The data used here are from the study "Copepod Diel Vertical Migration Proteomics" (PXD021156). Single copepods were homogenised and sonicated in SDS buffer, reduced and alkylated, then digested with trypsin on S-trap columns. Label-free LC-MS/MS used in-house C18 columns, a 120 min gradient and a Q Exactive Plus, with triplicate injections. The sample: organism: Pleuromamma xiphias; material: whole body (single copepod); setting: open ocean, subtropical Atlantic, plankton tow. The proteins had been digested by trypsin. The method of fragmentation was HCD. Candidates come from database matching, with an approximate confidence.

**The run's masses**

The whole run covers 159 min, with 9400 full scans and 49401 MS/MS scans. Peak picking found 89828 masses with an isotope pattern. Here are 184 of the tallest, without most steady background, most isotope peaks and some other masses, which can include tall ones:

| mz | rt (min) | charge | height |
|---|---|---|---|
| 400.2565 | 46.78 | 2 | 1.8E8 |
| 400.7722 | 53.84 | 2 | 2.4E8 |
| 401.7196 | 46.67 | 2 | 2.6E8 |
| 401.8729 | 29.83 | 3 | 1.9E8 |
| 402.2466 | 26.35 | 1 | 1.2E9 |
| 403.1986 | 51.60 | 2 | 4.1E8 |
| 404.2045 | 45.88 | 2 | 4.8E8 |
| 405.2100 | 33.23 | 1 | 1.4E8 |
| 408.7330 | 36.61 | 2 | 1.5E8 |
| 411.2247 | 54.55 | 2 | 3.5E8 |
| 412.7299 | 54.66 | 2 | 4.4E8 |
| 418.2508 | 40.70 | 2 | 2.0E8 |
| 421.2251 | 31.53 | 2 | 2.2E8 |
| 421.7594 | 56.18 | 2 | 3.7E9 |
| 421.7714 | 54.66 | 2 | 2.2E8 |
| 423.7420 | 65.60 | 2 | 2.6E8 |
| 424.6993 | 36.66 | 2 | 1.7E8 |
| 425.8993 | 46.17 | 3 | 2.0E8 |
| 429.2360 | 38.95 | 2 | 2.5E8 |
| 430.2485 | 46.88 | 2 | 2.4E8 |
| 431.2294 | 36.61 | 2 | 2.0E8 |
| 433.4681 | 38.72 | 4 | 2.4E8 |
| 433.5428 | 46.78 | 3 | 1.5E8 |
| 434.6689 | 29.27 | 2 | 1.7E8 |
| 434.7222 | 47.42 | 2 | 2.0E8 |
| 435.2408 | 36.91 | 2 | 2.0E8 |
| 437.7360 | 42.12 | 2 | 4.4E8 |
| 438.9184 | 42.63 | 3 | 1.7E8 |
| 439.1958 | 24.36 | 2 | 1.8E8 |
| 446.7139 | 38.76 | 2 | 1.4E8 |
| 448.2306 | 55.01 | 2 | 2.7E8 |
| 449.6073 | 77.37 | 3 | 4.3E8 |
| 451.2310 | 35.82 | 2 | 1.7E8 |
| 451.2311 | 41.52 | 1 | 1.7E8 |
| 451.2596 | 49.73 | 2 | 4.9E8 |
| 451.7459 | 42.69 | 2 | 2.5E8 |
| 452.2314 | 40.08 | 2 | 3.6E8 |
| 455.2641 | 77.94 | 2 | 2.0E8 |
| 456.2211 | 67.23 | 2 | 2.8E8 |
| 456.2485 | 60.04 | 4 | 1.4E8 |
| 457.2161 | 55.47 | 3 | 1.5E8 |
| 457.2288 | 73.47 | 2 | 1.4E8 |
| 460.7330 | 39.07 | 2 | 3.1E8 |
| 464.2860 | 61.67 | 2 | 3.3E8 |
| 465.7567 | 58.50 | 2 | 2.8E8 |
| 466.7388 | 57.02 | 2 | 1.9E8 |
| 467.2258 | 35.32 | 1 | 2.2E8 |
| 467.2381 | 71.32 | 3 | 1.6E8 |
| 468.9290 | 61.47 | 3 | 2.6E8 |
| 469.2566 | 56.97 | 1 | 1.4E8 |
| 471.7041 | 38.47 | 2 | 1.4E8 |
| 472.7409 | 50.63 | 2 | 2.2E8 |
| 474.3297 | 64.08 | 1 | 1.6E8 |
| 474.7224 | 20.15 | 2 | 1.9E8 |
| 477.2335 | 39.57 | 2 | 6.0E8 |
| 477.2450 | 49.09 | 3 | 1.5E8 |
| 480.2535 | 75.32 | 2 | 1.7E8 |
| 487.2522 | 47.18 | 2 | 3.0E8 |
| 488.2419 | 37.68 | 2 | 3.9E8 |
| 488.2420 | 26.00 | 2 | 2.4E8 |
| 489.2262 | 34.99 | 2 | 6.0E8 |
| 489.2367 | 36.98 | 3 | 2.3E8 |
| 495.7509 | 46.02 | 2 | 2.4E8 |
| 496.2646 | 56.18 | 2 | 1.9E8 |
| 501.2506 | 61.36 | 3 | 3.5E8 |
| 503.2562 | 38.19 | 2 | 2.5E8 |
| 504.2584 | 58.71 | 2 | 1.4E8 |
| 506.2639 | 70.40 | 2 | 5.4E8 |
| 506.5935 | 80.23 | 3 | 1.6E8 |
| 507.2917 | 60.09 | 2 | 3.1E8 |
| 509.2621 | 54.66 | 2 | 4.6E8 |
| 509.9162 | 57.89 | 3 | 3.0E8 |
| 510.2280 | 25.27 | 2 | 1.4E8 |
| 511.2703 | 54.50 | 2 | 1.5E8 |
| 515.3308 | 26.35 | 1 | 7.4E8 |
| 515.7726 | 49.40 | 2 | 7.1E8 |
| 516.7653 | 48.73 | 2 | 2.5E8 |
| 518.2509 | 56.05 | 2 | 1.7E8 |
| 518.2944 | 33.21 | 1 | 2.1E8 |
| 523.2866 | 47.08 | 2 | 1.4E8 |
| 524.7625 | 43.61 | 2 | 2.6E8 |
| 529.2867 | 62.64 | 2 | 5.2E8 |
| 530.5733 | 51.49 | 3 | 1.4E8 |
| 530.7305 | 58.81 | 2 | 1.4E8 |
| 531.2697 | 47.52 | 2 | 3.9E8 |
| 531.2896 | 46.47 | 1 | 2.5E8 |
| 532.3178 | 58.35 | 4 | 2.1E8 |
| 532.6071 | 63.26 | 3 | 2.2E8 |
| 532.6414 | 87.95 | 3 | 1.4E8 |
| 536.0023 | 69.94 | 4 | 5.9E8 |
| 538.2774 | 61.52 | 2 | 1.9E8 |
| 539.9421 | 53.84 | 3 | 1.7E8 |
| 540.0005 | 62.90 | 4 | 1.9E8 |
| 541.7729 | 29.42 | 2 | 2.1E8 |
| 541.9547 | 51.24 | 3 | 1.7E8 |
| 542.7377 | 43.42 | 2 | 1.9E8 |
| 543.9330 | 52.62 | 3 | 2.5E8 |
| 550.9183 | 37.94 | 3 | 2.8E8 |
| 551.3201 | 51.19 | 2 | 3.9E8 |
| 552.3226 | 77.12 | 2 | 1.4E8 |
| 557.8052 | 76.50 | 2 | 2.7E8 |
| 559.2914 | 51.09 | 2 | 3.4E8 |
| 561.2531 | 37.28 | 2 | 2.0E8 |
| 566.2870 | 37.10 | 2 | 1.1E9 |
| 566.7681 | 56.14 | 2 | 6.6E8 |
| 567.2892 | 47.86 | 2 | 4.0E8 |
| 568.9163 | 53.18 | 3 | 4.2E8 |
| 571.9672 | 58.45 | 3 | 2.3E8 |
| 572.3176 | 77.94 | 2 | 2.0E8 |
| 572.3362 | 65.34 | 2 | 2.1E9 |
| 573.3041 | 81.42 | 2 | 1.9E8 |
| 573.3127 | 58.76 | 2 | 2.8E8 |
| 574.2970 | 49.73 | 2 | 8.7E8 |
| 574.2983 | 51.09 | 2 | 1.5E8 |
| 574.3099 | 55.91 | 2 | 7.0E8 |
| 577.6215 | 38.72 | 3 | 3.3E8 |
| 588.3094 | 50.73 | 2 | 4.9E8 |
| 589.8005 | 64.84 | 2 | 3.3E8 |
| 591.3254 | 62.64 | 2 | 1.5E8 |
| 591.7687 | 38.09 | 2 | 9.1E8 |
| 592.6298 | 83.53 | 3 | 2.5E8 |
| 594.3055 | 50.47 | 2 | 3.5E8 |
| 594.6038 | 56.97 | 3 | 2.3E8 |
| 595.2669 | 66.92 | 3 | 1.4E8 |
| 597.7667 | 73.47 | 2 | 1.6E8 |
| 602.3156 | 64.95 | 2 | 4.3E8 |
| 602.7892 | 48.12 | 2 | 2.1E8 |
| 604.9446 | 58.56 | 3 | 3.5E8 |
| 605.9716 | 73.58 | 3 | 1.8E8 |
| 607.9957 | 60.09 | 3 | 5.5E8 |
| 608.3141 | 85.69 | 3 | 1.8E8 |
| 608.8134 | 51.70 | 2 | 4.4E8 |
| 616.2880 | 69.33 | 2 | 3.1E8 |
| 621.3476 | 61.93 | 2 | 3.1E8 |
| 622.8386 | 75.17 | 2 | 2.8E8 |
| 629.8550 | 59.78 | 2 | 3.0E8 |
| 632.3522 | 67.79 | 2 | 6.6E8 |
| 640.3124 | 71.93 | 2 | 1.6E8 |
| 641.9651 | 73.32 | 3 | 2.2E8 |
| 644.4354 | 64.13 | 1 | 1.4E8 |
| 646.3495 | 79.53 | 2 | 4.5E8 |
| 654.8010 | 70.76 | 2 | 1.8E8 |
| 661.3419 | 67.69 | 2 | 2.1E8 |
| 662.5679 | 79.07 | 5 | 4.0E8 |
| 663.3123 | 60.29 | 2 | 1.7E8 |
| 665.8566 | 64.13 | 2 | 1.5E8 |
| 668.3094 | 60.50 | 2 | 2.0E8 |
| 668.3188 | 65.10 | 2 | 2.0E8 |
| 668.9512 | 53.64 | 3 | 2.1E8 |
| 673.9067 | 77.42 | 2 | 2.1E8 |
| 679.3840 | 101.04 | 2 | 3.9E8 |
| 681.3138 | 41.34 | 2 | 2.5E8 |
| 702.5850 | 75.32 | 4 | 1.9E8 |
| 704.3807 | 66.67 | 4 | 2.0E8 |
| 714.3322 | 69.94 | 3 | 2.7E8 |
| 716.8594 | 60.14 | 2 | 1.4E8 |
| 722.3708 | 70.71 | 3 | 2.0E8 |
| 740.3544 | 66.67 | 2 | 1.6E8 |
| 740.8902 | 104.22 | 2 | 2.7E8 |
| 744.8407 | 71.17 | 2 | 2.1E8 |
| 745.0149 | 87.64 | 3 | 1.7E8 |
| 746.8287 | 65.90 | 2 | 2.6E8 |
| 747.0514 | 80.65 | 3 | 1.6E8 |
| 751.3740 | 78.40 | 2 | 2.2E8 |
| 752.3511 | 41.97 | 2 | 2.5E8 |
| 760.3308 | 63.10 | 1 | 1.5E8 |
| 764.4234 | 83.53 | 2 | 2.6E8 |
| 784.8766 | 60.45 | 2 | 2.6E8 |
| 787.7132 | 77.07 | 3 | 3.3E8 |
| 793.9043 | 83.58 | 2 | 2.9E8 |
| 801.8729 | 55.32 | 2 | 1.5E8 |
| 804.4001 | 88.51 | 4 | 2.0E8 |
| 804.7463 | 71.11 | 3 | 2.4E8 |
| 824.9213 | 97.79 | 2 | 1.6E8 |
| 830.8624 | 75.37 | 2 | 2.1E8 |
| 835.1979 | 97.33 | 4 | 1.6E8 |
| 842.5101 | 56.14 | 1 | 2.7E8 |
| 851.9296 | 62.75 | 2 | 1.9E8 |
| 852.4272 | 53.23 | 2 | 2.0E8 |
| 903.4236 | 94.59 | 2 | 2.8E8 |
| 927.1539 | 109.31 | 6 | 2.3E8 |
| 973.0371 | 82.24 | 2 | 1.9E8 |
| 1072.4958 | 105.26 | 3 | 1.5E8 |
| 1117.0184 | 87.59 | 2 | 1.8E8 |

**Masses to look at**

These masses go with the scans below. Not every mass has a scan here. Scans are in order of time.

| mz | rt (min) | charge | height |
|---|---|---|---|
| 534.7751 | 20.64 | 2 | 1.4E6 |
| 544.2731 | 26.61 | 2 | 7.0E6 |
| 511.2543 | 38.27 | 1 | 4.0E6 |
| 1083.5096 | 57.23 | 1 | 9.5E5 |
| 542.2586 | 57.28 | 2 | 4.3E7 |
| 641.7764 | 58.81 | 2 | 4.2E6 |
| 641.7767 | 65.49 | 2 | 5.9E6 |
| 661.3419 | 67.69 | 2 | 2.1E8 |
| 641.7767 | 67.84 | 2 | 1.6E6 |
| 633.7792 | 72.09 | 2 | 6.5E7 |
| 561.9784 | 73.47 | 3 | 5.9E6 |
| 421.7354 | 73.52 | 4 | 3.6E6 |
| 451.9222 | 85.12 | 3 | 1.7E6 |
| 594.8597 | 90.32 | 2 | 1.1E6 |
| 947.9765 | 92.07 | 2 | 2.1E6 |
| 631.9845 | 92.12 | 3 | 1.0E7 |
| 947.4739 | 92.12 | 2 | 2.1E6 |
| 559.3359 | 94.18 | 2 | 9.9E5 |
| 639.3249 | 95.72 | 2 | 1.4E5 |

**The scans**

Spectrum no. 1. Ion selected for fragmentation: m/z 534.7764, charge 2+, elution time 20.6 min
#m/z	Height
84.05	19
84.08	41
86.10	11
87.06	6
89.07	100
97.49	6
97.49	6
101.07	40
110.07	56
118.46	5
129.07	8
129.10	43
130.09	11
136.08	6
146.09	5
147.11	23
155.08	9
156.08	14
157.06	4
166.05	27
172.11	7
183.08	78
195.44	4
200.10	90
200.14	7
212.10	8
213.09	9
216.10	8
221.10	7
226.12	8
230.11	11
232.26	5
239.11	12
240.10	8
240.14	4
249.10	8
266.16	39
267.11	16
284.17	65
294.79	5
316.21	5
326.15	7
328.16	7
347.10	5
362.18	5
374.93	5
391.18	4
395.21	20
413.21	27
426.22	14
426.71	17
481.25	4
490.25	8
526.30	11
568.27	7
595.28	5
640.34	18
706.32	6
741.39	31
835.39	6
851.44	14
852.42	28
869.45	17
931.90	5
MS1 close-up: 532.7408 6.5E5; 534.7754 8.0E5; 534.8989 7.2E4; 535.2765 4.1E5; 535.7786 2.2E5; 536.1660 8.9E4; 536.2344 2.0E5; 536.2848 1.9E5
Peak labels: 147.11 y1, 284.17 y2, 413.21 y3, 526.30 y4, 640.34 y5, 741.39 y6, 869.45 y7, 200.10 b2, 328.16 b3, 129.10 y1-H2O, 130.09 y1-NH3, 266.16 y2-H2O, 395.21 y3-H2O, 851.44 y7-H2O, 852.42 y7-NH3, 426.22 y7-H2O++, 426.71 y7-NH3++, 490.25 y8-H2O++, 183.08 b2-NH3, 172.11 a2, 212.10 QT-H2O internal, 216.10 TN internal, 230.11 QT internal, 239.11 EH-CO internal, 249.10 EH-H2O internal, 267.11 EH internal, 84.05 immonium E-H2O, 84.08 immonium K-NH3, 86.10 immonium L/I, 87.06 immonium N, 101.07 immonium Q, 110.07 immonium H
Interpretation: AQQTNIEHK, 99%

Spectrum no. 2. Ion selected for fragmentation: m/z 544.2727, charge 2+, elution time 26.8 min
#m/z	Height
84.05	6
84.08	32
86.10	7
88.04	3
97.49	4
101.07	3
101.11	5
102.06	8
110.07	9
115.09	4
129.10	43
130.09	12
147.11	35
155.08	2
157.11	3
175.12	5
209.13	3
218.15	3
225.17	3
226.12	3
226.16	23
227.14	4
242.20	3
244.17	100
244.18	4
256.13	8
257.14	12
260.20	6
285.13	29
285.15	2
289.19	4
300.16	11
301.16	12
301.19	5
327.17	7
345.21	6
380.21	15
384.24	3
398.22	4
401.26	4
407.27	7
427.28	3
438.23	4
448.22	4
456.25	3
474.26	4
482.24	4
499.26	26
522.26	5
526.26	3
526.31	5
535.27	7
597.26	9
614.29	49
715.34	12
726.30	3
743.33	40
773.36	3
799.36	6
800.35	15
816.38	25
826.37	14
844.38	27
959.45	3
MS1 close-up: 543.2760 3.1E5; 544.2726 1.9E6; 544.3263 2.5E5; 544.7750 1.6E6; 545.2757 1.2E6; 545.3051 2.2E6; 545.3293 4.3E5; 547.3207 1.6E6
Peak labels: 147.11 y1, 244.17 y2, 345.21 y3, 474.26 y4, 384.24 b3, 499.26 b4, 614.29 b5, 743.33 b6, 844.38 b7, 129.10 y1-H2O, 130.09 y1-NH3, 226.16 y2-H2O, 227.14 y2-NH3, 456.25 y4-H2O, 800.35 y7-H2O, 482.24 b4-NH3, 597.26 b5-NH3, 726.30 b6-NH3, 826.37 b7-H2O, 242.20 a2, 715.34 a6, 816.38 a7, 535.27 p-H2O++, 84.05 immonium E-H2O, 84.08 immonium K-NH3, 86.10 immonium L/I, 88.04 immonium D, 101.11 immonium K, 102.06 immonium E
Interpretation: RINDDETPK, 99%

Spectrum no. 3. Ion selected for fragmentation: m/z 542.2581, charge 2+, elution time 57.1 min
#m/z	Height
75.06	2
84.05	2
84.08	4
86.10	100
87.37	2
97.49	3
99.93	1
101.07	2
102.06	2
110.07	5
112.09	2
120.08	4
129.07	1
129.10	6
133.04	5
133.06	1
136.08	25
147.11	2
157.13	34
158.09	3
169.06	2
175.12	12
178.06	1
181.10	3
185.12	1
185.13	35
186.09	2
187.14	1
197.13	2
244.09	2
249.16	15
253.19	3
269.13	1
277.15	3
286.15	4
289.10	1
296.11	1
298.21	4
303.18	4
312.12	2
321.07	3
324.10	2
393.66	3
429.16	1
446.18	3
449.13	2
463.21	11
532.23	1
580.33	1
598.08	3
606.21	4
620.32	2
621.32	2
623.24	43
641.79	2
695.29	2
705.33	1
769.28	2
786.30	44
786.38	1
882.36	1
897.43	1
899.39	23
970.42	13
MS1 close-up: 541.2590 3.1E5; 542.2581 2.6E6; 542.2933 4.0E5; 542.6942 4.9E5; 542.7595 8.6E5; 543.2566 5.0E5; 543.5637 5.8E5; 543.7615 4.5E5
Peak labels: 175.12 y1, 303.18 y2, 463.21 y3, 623.24 y4, 312.12 y4++, 786.30 y5, 393.66 y5++, 899.39 y6, 970.42 y7, 185.13 b2, 298.21 b3, 158.09 y1-NH3, 286.15 y2-NH3, 446.18 y3-NH3, 606.21 y4-NH3, 769.28 y5-NH3, 882.36 y6-NH3, 157.13 a2, 249.16 LY-CO internal, 277.15 LY internal, 289.10 C[+57.0215]Q internal, 296.11 YC[+57.0215]-CO internal, 321.07 C[+57.0215]C[+57.0215] internal, 324.10 YC[+57.0215] internal, 449.13 C[+57.0215]C[+57.0215]Q internal, 84.05 immonium Q-NH3, 86.10 immonium L/I, 101.07 immonium Q, 112.09 immonium R-NH3, 133.04 immonium C(cam), 136.08 immonium Y
Interpretation: LALYC[+57.0215]C[+57.0215]QR, 99%

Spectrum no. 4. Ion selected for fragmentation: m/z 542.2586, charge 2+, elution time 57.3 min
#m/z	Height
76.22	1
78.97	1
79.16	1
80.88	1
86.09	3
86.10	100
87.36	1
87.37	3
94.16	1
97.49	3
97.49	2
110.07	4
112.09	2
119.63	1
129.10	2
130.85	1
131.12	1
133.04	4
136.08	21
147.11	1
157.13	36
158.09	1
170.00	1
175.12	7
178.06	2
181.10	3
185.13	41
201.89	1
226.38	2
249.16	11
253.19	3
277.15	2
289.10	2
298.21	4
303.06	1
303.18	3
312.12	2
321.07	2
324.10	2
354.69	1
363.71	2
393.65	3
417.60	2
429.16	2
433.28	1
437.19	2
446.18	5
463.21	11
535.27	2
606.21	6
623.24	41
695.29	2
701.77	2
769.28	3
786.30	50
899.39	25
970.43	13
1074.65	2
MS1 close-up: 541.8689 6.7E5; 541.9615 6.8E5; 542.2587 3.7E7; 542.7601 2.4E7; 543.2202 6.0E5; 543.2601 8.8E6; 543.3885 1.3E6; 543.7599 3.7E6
Same precursor as scan 3 and at about the same time. Shared peaks include that scan's y2, y3, y4, y4++, y5, y5++, y6 and y7.
Peak labels: 175.12 y1, 303.18 y2, 463.21 y3, 623.24 y4, 312.12 y4++, 786.30 y5, 393.65 y5++, 899.39 y6, 970.43 y7, 185.13 b2, 298.21 b3, 158.09 y1-NH3, 446.18 y3-NH3, 606.21 y4-NH3, 769.28 y5-NH3, 157.13 a2, 249.16 LY-CO internal, 277.15 LY internal, 289.10 C[+57.0215]Q internal, 321.07 C[+57.0215]C[+57.0215] internal, 324.10 YC[+57.0215] internal, 437.19 LYC[+57.0215] internal, 86.10 immonium L/I, 112.09 immonium R-NH3, 133.04 immonium C(cam), 136.08 immonium Y
Interpretation: LALYC[+57.0215]C[+57.0215]QR, 99%

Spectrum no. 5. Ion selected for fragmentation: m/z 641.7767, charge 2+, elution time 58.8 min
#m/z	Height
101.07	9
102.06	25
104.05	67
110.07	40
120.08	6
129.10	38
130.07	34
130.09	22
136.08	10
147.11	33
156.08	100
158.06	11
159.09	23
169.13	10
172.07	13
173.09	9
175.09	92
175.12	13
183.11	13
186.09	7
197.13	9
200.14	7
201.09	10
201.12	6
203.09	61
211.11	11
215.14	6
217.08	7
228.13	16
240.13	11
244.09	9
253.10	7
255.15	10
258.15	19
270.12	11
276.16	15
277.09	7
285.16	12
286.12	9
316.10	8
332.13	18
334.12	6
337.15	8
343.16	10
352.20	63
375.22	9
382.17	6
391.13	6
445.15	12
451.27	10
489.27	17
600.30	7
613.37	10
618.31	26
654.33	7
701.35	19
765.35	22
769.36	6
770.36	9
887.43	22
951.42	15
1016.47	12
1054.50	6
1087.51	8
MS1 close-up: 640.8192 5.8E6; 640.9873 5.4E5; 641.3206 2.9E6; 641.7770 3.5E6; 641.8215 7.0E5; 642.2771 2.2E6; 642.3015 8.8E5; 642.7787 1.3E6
Peak labels: 147.11 y1, 276.16 y2, 375.22 y3, 489.27 y4, 618.31 y5, 765.35 y6, 951.42 y7, 203.09 b2, 332.13 b3, 129.10 y1-H2O, 130.09 y1-NH3, 258.15 y2-H2O, 600.30 y5-H2O, 701.35 y6-CH4SO, 887.43 y7-CH4SO, 1016.47 y8-CH4SO, 1087.51 y9-CH4SO, 175.09 a2, 343.16 ENV internal, 391.13 M[+15.9949]EN internal, 102.06 immonium E, 104.05 immonium M, 159.09 immonium W
Interpretation: MAEWM[+15.9949]ENVEK, 99%

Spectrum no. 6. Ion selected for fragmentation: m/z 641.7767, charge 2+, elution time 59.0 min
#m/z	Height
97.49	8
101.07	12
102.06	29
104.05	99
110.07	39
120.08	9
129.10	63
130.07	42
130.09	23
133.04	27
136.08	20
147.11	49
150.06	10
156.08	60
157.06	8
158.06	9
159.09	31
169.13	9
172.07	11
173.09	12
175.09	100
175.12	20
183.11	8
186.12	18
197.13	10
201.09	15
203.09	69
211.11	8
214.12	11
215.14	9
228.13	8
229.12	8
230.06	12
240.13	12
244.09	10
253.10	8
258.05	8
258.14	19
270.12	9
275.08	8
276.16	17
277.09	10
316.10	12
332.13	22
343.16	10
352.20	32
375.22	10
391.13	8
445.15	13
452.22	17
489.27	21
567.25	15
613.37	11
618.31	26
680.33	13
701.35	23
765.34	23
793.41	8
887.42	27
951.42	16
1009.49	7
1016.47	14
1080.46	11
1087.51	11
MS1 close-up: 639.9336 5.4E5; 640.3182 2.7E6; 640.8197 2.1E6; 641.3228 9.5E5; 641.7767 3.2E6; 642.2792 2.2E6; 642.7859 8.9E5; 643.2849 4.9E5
The same precursor as scan 5 and at about the same time. The peaks in common include scan 5's b3, y1, y2, y3, y4, y5, y6 and y7.
Peak labels: 147.11 y1, 276.16 y2, 375.22 y3, 489.27 y4, 618.31 y5, 765.34 y6, 951.42 y7, 1080.46 y8, 203.09 b2, 332.13 b3, 129.10 y1-H2O, 130.09 y1-NH3, 258.14 y2-H2O, 701.35 y6-CH4SO, 887.42 y7-CH4SO, 1016.47 y8-CH4SO, 1087.51 y9-CH4SO, 567.25 y9-H2O++, 175.09 a2, 173.09 AE-CO internal, 186.12 NV-CO internal, 201.09 AE internal, 211.11 VE-H2O internal, 214.12 NV internal, 229.12 VE internal, 244.09 EN internal, 277.09 M[+15.9949]E internal, 343.16 ENV internal, 391.13 M[+15.9949]EN internal, 102.06 immonium E, 104.05 immonium M, 159.09 immonium W
Interpretation: MAEWM[+15.9949]ENVEK, 99%

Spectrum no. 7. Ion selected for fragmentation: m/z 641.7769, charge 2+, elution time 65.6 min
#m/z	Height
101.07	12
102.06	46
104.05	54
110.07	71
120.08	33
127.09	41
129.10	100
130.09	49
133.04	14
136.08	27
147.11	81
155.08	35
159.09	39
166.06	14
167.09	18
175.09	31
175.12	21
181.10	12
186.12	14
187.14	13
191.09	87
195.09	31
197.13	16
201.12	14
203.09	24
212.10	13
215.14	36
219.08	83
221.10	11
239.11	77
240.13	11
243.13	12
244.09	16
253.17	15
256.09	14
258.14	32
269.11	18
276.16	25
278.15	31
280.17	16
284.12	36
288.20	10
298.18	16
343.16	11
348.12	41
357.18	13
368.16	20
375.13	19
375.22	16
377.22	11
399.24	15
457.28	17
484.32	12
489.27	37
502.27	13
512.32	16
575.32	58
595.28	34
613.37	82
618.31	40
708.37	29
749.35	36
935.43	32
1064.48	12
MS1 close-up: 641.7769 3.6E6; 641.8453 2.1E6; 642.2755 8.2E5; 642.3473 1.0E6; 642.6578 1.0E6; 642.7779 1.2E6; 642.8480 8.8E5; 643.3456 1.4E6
The same precursor as scan 5, but 7 min later. A modification may sit on another residue here, which would move the fragments between the two sites. Recurring here: that scan's y1, y2, y3, y4 and y5.
Peak labels: 147.11 y1, 276.16 y2, 375.22 y3, 489.27 y4, 618.31 y5, 749.35 y6, 935.43 y7, 1064.48 y8, 219.08 b2, 348.12 b3, 129.10 y1-H2O, 130.09 y1-NH3, 258.14 y2-H2O, 155.08 b2-CH4SO, 284.12 b3-CH4SO, 191.09 a2, 343.16 ENV internal, 375.13 MEN internal, 102.06 immonium E, 104.05 immonium M, 159.09 immonium W
Interpretation: M[+15.9949]AEWMENVEK, 99%

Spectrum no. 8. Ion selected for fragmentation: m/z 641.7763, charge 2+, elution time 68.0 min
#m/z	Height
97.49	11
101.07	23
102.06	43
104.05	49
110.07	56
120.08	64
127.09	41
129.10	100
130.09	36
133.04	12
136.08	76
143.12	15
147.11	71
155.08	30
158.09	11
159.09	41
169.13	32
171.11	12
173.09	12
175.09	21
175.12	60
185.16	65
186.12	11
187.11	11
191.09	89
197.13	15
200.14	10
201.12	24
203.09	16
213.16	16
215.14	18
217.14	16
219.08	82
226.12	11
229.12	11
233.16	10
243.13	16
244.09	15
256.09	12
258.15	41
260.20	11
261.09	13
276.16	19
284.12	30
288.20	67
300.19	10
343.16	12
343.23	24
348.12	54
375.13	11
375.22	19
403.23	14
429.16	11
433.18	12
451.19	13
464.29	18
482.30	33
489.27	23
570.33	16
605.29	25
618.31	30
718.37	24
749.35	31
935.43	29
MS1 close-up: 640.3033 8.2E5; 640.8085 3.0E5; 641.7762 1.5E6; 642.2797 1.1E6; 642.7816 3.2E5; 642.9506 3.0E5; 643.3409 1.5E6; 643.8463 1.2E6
The same precursor as scan 5, but 9 min later. A modification may sit on another residue here, which would move the fragments between the two sites. The peaks in common include scan 5's y1, y2, y3, y4 and y5.
Peak labels: 147.11 y1, 276.16 y2, 375.22 y3, 489.27 y4, 618.31 y5, 749.35 y6, 935.43 y7, 219.08 b2, 348.12 b3, 129.10 y1-H2O, 130.09 y1-NH3, 258.15 y2-H2O, 155.08 b2-CH4SO, 284.12 b3-CH4SO, 191.09 a2, 343.16 ENV internal, 375.13 MEN internal, 102.06 immonium E, 104.05 immonium M, 159.09 immonium W
Interpretation: M[+15.9949]AEWMENVEK, 99%

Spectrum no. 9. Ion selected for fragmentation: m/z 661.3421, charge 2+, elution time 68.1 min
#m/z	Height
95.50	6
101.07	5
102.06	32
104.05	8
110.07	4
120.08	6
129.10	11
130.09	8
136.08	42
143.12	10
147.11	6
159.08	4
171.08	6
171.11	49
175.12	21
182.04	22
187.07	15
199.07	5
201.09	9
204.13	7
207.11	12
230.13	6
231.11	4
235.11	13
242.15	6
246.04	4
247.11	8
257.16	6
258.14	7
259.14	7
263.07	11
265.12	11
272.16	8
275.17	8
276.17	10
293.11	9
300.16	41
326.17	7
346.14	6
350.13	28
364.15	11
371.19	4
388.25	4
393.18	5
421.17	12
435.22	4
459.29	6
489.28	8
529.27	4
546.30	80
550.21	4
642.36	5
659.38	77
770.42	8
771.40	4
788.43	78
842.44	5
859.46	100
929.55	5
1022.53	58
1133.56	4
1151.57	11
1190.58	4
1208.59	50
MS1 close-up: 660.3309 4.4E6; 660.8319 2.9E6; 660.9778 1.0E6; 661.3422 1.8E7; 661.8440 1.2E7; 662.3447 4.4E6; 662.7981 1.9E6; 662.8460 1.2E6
Peak labels: 175.12 y1, 276.17 y2, 489.28 y4, 546.30 y5, 659.38 y6, 788.43 y7, 859.46 y8, 1022.53 y9, 1151.57 y10, 1208.59 y11, 171.11 b2, 300.16 b3, 259.14 y2-NH3, 529.27 y5-NH3, 642.36 y6-NH3, 770.42 y7-H2O, 771.40 y7-NH3, 842.44 y8-NH3, 1133.56 y10-H2O, 1190.58 y11-H2O, 143.12 a2, 272.16 a3, 159.08 GE-CO internal, 187.07 GE internal, 201.09 AE internal, 207.11 YA-CO internal, 235.11 YA internal, 265.12 EY-CO internal, 293.11 EY internal, 346.14 EYA-H2O internal, 350.13 GEY internal, 364.15 EYA internal, 371.19 AELG internal, 421.17 GEYA internal, 102.06 immonium E, 136.08 immonium Y
Interpretation: IGEYAELGNVTR, 99%

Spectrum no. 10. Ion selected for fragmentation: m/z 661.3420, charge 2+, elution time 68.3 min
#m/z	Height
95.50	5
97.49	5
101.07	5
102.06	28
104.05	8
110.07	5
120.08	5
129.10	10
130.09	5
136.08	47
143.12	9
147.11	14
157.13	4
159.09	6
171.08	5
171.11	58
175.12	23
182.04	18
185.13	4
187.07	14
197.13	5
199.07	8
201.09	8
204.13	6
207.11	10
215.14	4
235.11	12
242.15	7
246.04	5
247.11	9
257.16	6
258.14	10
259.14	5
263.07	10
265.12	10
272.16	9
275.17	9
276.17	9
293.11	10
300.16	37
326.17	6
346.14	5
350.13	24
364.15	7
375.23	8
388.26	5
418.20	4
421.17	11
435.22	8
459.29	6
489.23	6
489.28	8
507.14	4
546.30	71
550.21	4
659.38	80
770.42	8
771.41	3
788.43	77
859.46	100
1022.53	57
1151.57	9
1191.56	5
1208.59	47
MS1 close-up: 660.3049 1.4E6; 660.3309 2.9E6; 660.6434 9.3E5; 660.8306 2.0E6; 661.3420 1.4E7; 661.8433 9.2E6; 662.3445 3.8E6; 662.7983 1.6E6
The same precursor as scan 9 and at about the same time. Shared peaks include scan 9's y4, y5, y6, y7, y8, y9, y10 and y11.
Peak labels: 175.12 y1, 276.17 y2, 375.23 y3, 489.28 y4, 546.30 y5, 659.38 y6, 788.43 y7, 859.46 y8, 1022.53 y9, 1151.57 y10, 1208.59 y11, 171.11 b2, 300.16 b3, 259.14 y2-NH3, 770.42 y7-H2O, 1191.56 y11-NH3, 143.12 a2, 272.16 a3, 187.07 GE internal, 201.09 AE internal, 207.11 YA-CO internal, 235.11 YA internal, 265.12 EY-CO internal, 293.11 EY internal, 346.14 EYA-H2O internal, 350.13 GEY internal, 364.15 EYA internal, 421.17 GEYA internal, 102.06 immonium E, 136.08 immonium Y
Interpretation: IGEYAELGNVTR, 99%

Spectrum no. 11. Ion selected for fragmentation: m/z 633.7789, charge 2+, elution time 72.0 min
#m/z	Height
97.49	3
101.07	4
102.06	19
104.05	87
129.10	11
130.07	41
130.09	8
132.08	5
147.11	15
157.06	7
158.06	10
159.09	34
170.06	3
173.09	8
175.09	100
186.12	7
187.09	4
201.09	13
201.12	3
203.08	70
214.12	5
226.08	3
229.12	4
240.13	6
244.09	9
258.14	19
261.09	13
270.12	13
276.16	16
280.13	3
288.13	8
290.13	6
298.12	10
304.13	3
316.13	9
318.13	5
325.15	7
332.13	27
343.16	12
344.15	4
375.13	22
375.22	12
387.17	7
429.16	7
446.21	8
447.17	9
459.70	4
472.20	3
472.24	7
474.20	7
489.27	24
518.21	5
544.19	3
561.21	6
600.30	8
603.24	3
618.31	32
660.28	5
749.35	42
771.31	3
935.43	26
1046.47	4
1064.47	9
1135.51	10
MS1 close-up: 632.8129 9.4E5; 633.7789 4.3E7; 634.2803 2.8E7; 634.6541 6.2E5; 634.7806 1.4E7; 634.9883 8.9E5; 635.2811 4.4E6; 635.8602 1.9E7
Against scan 8, the neutral mass is about 15.99 Da lighter. Recurring here: that scan's y1, y2, y3, y4, y5, y6 and y7. Moved by the same mass: that scan's b2 to 203.08, b3 to 332.13.
Peak labels: 147.11 y1, 276.16 y2, 375.22 y3, 489.27 y4, 618.31 y5, 749.35 y6, 935.43 y7, 1064.47 y8, 1135.51 y9, 203.08 b2, 332.13 b3, 518.21 b4, 129.10 y1-H2O, 130.09 y1-NH3, 258.14 y2-H2O, 472.24 y4-NH3, 600.30 y5-H2O, 459.70 y7-NH3++, 1046.47 y8-H2O, 175.09 a2, 304.13 a3, 173.09 AE-CO internal, 186.12 NV-CO internal, 201.09 AE internal, 201.12 VE-CO internal, 214.12 NV internal, 226.08 EN-H2O internal, 229.12 VE internal, 244.09 EN internal, 261.09 ME internal, 288.13 EW-CO internal, 290.13 WM-CO internal, 298.12 EW-H2O internal, 316.13 EW internal, 318.13 WM internal, 325.15 ENV-H2O internal, 343.16 ENV internal, 375.13 MEN internal, 387.17 AEW internal, 429.16 EWM-H2O internal, 447.17 EWM internal, 472.20 ENVE internal, 474.20 MENV internal, 561.21 WMEN internal, 102.06 immonium E, 104.05 immonium M, 159.09 immonium W
Interpretation: MAEWMENVEK, 99%

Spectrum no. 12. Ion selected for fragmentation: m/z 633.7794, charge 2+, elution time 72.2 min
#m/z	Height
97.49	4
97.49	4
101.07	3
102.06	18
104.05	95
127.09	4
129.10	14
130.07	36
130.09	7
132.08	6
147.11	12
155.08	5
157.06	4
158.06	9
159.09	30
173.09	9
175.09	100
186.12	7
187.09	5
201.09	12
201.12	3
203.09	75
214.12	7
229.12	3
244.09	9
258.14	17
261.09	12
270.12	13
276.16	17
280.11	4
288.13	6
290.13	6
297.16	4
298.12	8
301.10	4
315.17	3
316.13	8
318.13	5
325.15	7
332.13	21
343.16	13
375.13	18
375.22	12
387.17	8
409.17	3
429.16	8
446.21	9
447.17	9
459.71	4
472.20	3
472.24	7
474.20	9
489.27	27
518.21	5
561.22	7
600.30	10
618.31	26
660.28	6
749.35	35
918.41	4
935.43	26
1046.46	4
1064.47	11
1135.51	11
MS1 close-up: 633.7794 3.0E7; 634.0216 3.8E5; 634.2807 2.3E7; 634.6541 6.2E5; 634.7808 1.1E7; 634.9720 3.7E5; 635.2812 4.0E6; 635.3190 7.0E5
The same precursor as scan 11 and at about the same time. Shared peaks include scan 11's y2, y3, y4, y5, y6, y7, y8 and y9.
Peak labels: 147.11 y1, 276.16 y2, 375.22 y3, 489.27 y4, 618.31 y5, 749.35 y6, 935.43 y7, 1064.47 y8, 1135.51 y9, 203.09 b2, 332.13 b3, 518.21 b4, 129.10 y1-H2O, 130.09 y1-NH3, 258.14 y2-H2O, 472.24 y4-NH3, 600.30 y5-H2O, 918.41 y7-NH3, 459.71 y7-NH3++, 1046.46 y8-H2O, 175.09 a2, 173.09 AE-CO internal, 186.12 NV-CO internal, 201.09 AE internal, 201.12 VE-CO internal, 214.12 NV internal, 229.12 VE internal, 244.09 EN internal, 261.09 ME internal, 288.13 EW-CO internal, 290.13 WM-CO internal, 298.12 EW-H2O internal, 316.13 EW internal, 318.13 WM internal, 325.15 ENV-H2O internal, 343.16 ENV internal, 375.13 MEN internal, 387.17 AEW internal, 429.16 EWM-H2O internal, 447.17 EWM internal, 472.20 ENVE internal, 474.20 MENV internal, 561.22 WMEN internal, 102.06 immonium E, 104.05 immonium M, 159.09 immonium W
Interpretation: MAEWMENVEK, 99%

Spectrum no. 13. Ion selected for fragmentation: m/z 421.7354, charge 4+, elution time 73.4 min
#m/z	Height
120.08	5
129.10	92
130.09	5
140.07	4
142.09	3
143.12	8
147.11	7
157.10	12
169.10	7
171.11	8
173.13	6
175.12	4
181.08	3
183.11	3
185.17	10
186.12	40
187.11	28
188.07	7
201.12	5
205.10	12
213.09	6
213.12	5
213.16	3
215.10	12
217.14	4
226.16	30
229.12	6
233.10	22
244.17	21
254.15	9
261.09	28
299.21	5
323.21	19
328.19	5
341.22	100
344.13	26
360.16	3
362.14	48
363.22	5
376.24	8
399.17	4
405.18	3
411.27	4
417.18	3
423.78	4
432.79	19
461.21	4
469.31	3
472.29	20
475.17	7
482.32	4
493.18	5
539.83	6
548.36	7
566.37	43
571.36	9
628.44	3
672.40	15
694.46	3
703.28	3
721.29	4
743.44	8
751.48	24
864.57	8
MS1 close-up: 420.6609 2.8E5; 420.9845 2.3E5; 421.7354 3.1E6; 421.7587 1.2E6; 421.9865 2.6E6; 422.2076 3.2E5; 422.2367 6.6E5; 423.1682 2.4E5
Peak labels: nothing assigned
Interpretation: unidentified

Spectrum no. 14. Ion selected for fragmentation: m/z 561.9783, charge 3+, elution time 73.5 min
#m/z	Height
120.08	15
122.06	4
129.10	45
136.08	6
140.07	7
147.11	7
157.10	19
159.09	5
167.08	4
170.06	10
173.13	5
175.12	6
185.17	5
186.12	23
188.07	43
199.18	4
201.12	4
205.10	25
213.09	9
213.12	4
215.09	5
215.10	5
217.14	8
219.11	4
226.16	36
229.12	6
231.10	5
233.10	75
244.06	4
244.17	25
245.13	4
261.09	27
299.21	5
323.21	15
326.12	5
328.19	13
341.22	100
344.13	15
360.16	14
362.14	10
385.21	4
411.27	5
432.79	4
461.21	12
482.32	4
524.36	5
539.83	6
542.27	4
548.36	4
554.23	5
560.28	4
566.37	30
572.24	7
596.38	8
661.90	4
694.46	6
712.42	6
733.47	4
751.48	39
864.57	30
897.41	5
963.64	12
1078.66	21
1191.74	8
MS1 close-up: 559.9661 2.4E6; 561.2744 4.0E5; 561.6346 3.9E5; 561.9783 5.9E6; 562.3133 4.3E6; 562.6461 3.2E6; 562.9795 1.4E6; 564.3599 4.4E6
Peak labels: nothing assigned
Interpretation: unassigned

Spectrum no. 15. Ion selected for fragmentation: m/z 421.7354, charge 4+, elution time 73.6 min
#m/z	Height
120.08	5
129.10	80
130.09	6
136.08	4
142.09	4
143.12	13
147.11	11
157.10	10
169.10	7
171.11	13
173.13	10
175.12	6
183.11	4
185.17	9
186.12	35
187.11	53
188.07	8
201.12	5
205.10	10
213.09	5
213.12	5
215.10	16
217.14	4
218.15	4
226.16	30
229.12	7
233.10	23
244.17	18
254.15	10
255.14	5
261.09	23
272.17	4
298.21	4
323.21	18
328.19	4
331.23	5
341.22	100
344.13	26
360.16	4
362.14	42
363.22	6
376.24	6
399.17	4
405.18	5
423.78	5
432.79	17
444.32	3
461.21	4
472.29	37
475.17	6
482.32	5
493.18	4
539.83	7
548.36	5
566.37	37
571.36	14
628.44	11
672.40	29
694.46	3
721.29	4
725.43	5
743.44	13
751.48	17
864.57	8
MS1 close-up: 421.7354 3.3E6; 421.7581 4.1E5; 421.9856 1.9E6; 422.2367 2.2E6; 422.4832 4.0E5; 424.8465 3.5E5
Peak labels: nothing assigned
Interpretation: unidentified

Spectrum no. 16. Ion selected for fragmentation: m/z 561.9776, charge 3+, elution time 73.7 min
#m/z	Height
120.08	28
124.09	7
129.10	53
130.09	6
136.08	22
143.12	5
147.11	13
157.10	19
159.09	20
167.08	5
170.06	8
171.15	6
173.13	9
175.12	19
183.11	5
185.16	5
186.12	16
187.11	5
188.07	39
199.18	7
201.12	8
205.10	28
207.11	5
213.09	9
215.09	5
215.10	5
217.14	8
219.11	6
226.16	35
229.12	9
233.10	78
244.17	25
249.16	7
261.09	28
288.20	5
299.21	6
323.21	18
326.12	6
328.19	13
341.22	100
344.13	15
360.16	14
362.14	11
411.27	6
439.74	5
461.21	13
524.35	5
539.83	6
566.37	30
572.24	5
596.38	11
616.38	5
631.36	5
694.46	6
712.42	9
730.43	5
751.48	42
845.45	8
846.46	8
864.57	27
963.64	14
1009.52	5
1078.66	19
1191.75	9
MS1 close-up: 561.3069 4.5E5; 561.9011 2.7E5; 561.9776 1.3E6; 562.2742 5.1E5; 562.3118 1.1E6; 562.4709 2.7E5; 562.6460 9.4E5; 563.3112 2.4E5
Peak labels: nothing assigned
Interpretation: unknown

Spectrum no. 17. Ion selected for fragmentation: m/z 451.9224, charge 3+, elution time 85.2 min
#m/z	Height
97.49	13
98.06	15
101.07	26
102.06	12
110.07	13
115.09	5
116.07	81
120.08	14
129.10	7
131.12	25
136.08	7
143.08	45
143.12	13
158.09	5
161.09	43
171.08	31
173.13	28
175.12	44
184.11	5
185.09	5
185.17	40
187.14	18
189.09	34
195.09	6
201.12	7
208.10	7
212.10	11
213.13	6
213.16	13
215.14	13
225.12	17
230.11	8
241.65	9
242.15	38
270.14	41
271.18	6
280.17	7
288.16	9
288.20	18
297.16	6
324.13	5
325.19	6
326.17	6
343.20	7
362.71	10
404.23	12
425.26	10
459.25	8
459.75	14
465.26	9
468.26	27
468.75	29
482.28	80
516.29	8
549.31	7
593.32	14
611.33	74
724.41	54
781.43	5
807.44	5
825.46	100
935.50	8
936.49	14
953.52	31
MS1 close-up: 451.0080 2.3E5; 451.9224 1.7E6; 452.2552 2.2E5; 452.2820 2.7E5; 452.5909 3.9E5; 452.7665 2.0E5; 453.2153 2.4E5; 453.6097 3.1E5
Peak labels: 175.12 y1, 288.20 y2, 425.26 y3, 213.13 y3++, 482.28 y4, 241.65 y4++, 611.33 y5, 724.41 y6, 362.71 y6++, 825.46 y7, 953.52 y8, 189.09 b2, 288.16 b3, 158.09 y1-NH3, 271.18 y2-NH3, 465.26 y4-NH3, 593.32 y5-H2O, 297.16 y5-H2O++, 807.44 y7-H2O, 404.23 y7-H2O++, 935.50 y8-H2O, 936.49 y8-NH3, 468.26 y8-H2O++, 468.75 y8-NH3++, 171.08 b2-H2O, 270.14 b3-H2O, 161.09 a2, 173.13 TV-CO internal, 185.17 VL-CO internal, 187.14 TL-CO internal, 195.09 GH internal, 201.12 TV internal, 212.10 QT-H2O internal, 213.16 VL internal, 215.14 TL internal, 230.11 QT internal, 242.15 LQ internal, 324.13 EGH internal, 325.19 LQT-H2O internal, 343.20 LQT internal, 101.07 immonium Q, 102.06 immonium E, 110.07 immonium H
Interpretation: STVLQTLEGHLR, 99%

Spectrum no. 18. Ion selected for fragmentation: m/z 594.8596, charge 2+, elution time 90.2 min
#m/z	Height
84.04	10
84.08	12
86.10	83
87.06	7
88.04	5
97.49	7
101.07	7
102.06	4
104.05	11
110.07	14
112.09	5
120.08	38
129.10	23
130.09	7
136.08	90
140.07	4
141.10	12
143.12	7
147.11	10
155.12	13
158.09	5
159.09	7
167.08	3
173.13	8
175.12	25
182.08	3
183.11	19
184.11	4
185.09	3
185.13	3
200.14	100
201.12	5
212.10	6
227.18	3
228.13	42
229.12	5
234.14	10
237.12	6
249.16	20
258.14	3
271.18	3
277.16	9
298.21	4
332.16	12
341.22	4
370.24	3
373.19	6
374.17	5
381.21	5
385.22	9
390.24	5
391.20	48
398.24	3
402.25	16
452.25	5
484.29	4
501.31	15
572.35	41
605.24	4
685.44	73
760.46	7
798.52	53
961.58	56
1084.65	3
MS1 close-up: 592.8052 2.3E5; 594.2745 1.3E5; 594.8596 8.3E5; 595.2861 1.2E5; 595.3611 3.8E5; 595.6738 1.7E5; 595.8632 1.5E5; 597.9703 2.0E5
Peak labels: 175.12 y1, 402.25 y4, 501.31 y5, 572.35 y6, 685.44 y7, 798.52 y8, 961.58 y9, 228.13 b2, 391.20 b3, 158.09 y1-NH3, 271.18 y2-NH3, 385.22 y4-NH3, 484.29 y5-NH3, 373.19 b3-H2O, 374.17 b3-NH3, 87.06 a1, 200.14 a2, 185.13 IA internal, 227.18 II internal, 249.16 LY-CO internal, 277.16 LY internal, 298.21 IIA internal, 341.22 IAVG internal, 390.24 LYI internal, 86.10 immonium L/I, 112.09 immonium R-NH3, 136.08 immonium Y
Interpretation: NLYIIAVGGIR, 98%

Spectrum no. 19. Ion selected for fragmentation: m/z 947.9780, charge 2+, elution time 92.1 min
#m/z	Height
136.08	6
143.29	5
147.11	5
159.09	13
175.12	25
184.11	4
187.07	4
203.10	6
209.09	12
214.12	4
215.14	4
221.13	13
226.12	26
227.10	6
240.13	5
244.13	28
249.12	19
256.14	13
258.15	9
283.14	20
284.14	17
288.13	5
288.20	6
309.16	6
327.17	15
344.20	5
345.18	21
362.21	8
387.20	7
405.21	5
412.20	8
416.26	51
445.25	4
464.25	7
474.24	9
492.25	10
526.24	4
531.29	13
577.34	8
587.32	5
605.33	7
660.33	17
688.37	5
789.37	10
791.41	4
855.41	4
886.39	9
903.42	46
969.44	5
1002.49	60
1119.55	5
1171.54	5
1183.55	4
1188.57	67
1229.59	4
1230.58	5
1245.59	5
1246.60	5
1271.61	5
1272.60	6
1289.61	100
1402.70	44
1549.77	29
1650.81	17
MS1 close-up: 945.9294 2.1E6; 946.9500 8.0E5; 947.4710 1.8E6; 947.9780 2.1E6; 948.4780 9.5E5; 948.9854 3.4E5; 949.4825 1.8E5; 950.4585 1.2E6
Peak labels: 175.12 y1, 288.20 y2, 416.26 y3, 531.29 y4, 660.33 y5, 789.37 y6, 903.42 y7, 1002.49 y8, 1188.57 y9, 1289.61 y10, 1402.70 y11, 1549.77 y12, 258.15 b2, 345.18 b3, 492.25 b4, 605.33 b5, 886.39 y7-NH3, 1171.54 y9-NH3, 1271.61 y10-H2O, 1272.60 y10-NH3, 240.13 b2-H2O, 327.17 b3-H2O, 474.24 b4-H2O, 587.32 b5-H2O, 688.37 b6-H2O, 464.25 a4, 577.34 a5, 214.12 VN internal, 215.14 LT internal, 288.13 TW internal, 344.20 FLT-H2O internal, 362.21 FLT internal, 387.20 TWV internal, 159.09 immonium W
Interpretation: EKSFLTWVNEEDQLR picked at isotope +1, 99%

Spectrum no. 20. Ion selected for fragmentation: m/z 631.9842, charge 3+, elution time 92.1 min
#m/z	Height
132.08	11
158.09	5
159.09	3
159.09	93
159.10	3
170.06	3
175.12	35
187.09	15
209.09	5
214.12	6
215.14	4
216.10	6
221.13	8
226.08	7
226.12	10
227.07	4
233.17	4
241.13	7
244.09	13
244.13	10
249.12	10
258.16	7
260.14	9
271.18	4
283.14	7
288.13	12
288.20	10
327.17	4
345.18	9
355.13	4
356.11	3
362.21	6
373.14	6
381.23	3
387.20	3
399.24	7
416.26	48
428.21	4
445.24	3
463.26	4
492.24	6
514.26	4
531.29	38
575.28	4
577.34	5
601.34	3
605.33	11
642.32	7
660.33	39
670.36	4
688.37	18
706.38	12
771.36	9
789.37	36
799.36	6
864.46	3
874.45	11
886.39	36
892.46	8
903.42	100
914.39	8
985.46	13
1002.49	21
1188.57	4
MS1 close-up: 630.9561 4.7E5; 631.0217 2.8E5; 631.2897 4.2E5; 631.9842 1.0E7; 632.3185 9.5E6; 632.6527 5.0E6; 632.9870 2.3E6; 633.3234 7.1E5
Peak labels: 175.12 y1, 288.20 y2, 416.26 y3, 531.29 y4, 660.33 y5, 789.37 y6, 903.42 y7, 1002.49 y8, 1188.57 y9, 345.18 b3, 492.24 b4, 605.33 b5, 706.38 b6, 892.46 b7, 158.09 y1-NH3, 271.18 y2-NH3, 399.24 y3-NH3, 514.26 y4-NH3, 642.32 y5-H2O, 771.36 y6-H2O, 886.39 y7-NH3, 985.46 y8-NH3, 327.17 b3-H2O, 688.37 b6-H2O, 874.45 b7-H2O, 577.34 a5, 864.46 a7, 214.12 VN internal, 215.14 LT internal, 216.10 NE-CO internal, 226.08 NE-H2O internal, 244.09 NE internal, 260.14 TW-CO internal, 288.13 TW internal, 355.13 NEE-H2O internal, 362.21 FLT internal, 373.14 NEE internal, 387.20 TWV internal, 159.09 immonium W
Interpretation: EKSFLTWVNEEDQLR, 99%

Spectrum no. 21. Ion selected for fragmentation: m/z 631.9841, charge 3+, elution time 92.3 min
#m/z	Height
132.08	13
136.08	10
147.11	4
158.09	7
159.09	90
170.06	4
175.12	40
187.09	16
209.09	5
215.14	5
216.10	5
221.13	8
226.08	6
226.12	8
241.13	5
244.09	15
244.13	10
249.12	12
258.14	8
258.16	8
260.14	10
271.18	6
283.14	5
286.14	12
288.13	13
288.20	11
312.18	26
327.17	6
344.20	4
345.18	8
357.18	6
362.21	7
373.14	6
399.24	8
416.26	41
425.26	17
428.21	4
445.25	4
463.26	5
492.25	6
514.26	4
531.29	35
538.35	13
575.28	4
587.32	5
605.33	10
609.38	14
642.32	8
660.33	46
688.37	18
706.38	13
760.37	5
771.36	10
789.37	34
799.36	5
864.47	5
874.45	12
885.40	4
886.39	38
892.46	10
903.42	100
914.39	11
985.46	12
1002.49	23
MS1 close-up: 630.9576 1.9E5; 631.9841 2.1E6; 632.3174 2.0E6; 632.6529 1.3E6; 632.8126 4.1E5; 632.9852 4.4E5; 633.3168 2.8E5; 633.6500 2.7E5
The same precursor as scan 20 and at about the same time. Recurring here: that scan's y1, y2, y3, y4, y5, y6, y7 and y8.
Peak labels: 175.12 y1, 288.20 y2, 416.26 y3, 531.29 y4, 660.33 y5, 789.37 y6, 903.42 y7, 1002.49 y8, 258.14 b2, 345.18 b3, 492.25 b4, 605.33 b5, 706.38 b6, 892.46 b7, 158.09 y1-NH3, 271.18 y2-NH3, 399.24 y3-NH3, 514.26 y4-NH3, 642.32 y5-H2O, 771.36 y6-H2O, 885.40 y7-H2O, 886.39 y7-NH3, 985.46 y8-NH3, 327.17 b3-H2O, 587.32 b5-H2O, 688.37 b6-H2O, 874.45 b7-H2O, 864.47 a7, 215.14 LT internal, 216.10 NE-CO internal, 226.08 NE-H2O internal, 244.09 NE internal, 260.14 TW-CO internal, 288.13 TW internal, 344.20 FLT-H2O internal, 357.18 DQL internal, 362.21 FLT internal, 373.14 NEE internal, 159.09 immonium W
Interpretation: EKSFLTWVNEEDQLR, 99%

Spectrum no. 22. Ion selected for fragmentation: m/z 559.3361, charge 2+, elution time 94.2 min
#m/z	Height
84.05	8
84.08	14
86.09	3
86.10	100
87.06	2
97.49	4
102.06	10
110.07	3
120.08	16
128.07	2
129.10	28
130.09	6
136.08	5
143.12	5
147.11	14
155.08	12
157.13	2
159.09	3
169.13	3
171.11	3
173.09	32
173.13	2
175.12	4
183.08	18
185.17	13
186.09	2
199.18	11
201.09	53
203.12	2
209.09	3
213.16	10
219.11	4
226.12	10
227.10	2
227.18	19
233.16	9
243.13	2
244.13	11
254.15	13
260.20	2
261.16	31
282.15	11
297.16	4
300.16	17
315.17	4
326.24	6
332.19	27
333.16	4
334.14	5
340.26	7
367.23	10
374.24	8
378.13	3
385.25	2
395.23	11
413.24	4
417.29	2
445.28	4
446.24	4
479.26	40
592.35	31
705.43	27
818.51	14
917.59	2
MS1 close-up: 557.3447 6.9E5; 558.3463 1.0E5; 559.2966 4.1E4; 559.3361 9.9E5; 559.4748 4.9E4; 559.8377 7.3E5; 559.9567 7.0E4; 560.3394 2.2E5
Peak labels: nothing assigned
Interpretation: unidentified

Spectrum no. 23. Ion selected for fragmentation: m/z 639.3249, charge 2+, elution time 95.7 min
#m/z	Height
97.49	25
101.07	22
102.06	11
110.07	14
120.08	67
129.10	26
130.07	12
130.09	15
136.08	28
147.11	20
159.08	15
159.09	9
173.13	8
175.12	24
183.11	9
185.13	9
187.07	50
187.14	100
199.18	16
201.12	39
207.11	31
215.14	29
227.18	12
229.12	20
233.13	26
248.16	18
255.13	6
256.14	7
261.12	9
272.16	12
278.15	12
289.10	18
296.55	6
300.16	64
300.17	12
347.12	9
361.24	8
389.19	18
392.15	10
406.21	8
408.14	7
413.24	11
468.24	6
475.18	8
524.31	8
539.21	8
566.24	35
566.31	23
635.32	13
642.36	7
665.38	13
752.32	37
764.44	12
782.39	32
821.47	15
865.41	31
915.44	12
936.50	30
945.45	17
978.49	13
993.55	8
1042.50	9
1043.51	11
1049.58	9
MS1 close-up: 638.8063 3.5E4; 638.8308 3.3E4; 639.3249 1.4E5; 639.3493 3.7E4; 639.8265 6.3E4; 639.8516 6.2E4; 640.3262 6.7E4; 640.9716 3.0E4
Peak labels: 147.11 y1, 278.15 y2, 406.21 y3, 566.24 y4, 752.32 y5, 865.41 y6, 978.49 y7, 187.07 b2, 300.16 b3, 413.24 b4, 129.10 y1-H2O, 130.09 y1-NH3, 389.19 y3-NH3, 159.08 a2, 272.16 a3, 475.18 WC[+57.0215]Q internal, 101.07 immonium Q, 159.09 immonium W
Interpretation: DALLLWC[+57.0215]QMK, 99%

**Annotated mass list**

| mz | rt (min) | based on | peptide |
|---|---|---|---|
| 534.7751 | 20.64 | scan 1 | AQQTNIEHK |
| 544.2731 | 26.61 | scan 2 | RINDDETPK |
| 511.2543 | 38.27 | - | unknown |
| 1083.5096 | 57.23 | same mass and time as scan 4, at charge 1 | LALYC[+57.0215]C[+57.0215]QR |
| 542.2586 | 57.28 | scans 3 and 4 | LALYC[+57.0215]C[+57.0215]QR |
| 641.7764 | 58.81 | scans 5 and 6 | MAEWM[+15.9949]ENVEK |
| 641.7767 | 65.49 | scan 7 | M[+15.9949]AEWMENVEK |
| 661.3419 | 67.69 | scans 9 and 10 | IGEYAELGNVTR |
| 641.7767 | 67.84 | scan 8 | M[+15.9949]AEWMENVEK |
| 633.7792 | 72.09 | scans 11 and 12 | MAEWMENVEK |
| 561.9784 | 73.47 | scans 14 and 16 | unknown |
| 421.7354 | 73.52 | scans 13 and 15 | unknown |
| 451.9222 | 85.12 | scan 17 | STVLQTLEGHLR |
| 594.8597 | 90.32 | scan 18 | NLYIIAVGGIR |
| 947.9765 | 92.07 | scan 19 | EKSFLTWVNEEDQLR picked at isotope +1 |
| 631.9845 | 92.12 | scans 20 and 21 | EKSFLTWVNEEDQLR |
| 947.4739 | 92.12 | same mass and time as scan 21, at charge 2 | EKSFLTWVNEEDQLR |
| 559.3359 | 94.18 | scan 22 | unknown |
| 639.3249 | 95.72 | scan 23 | DALLLWC[+57.0215]QMK |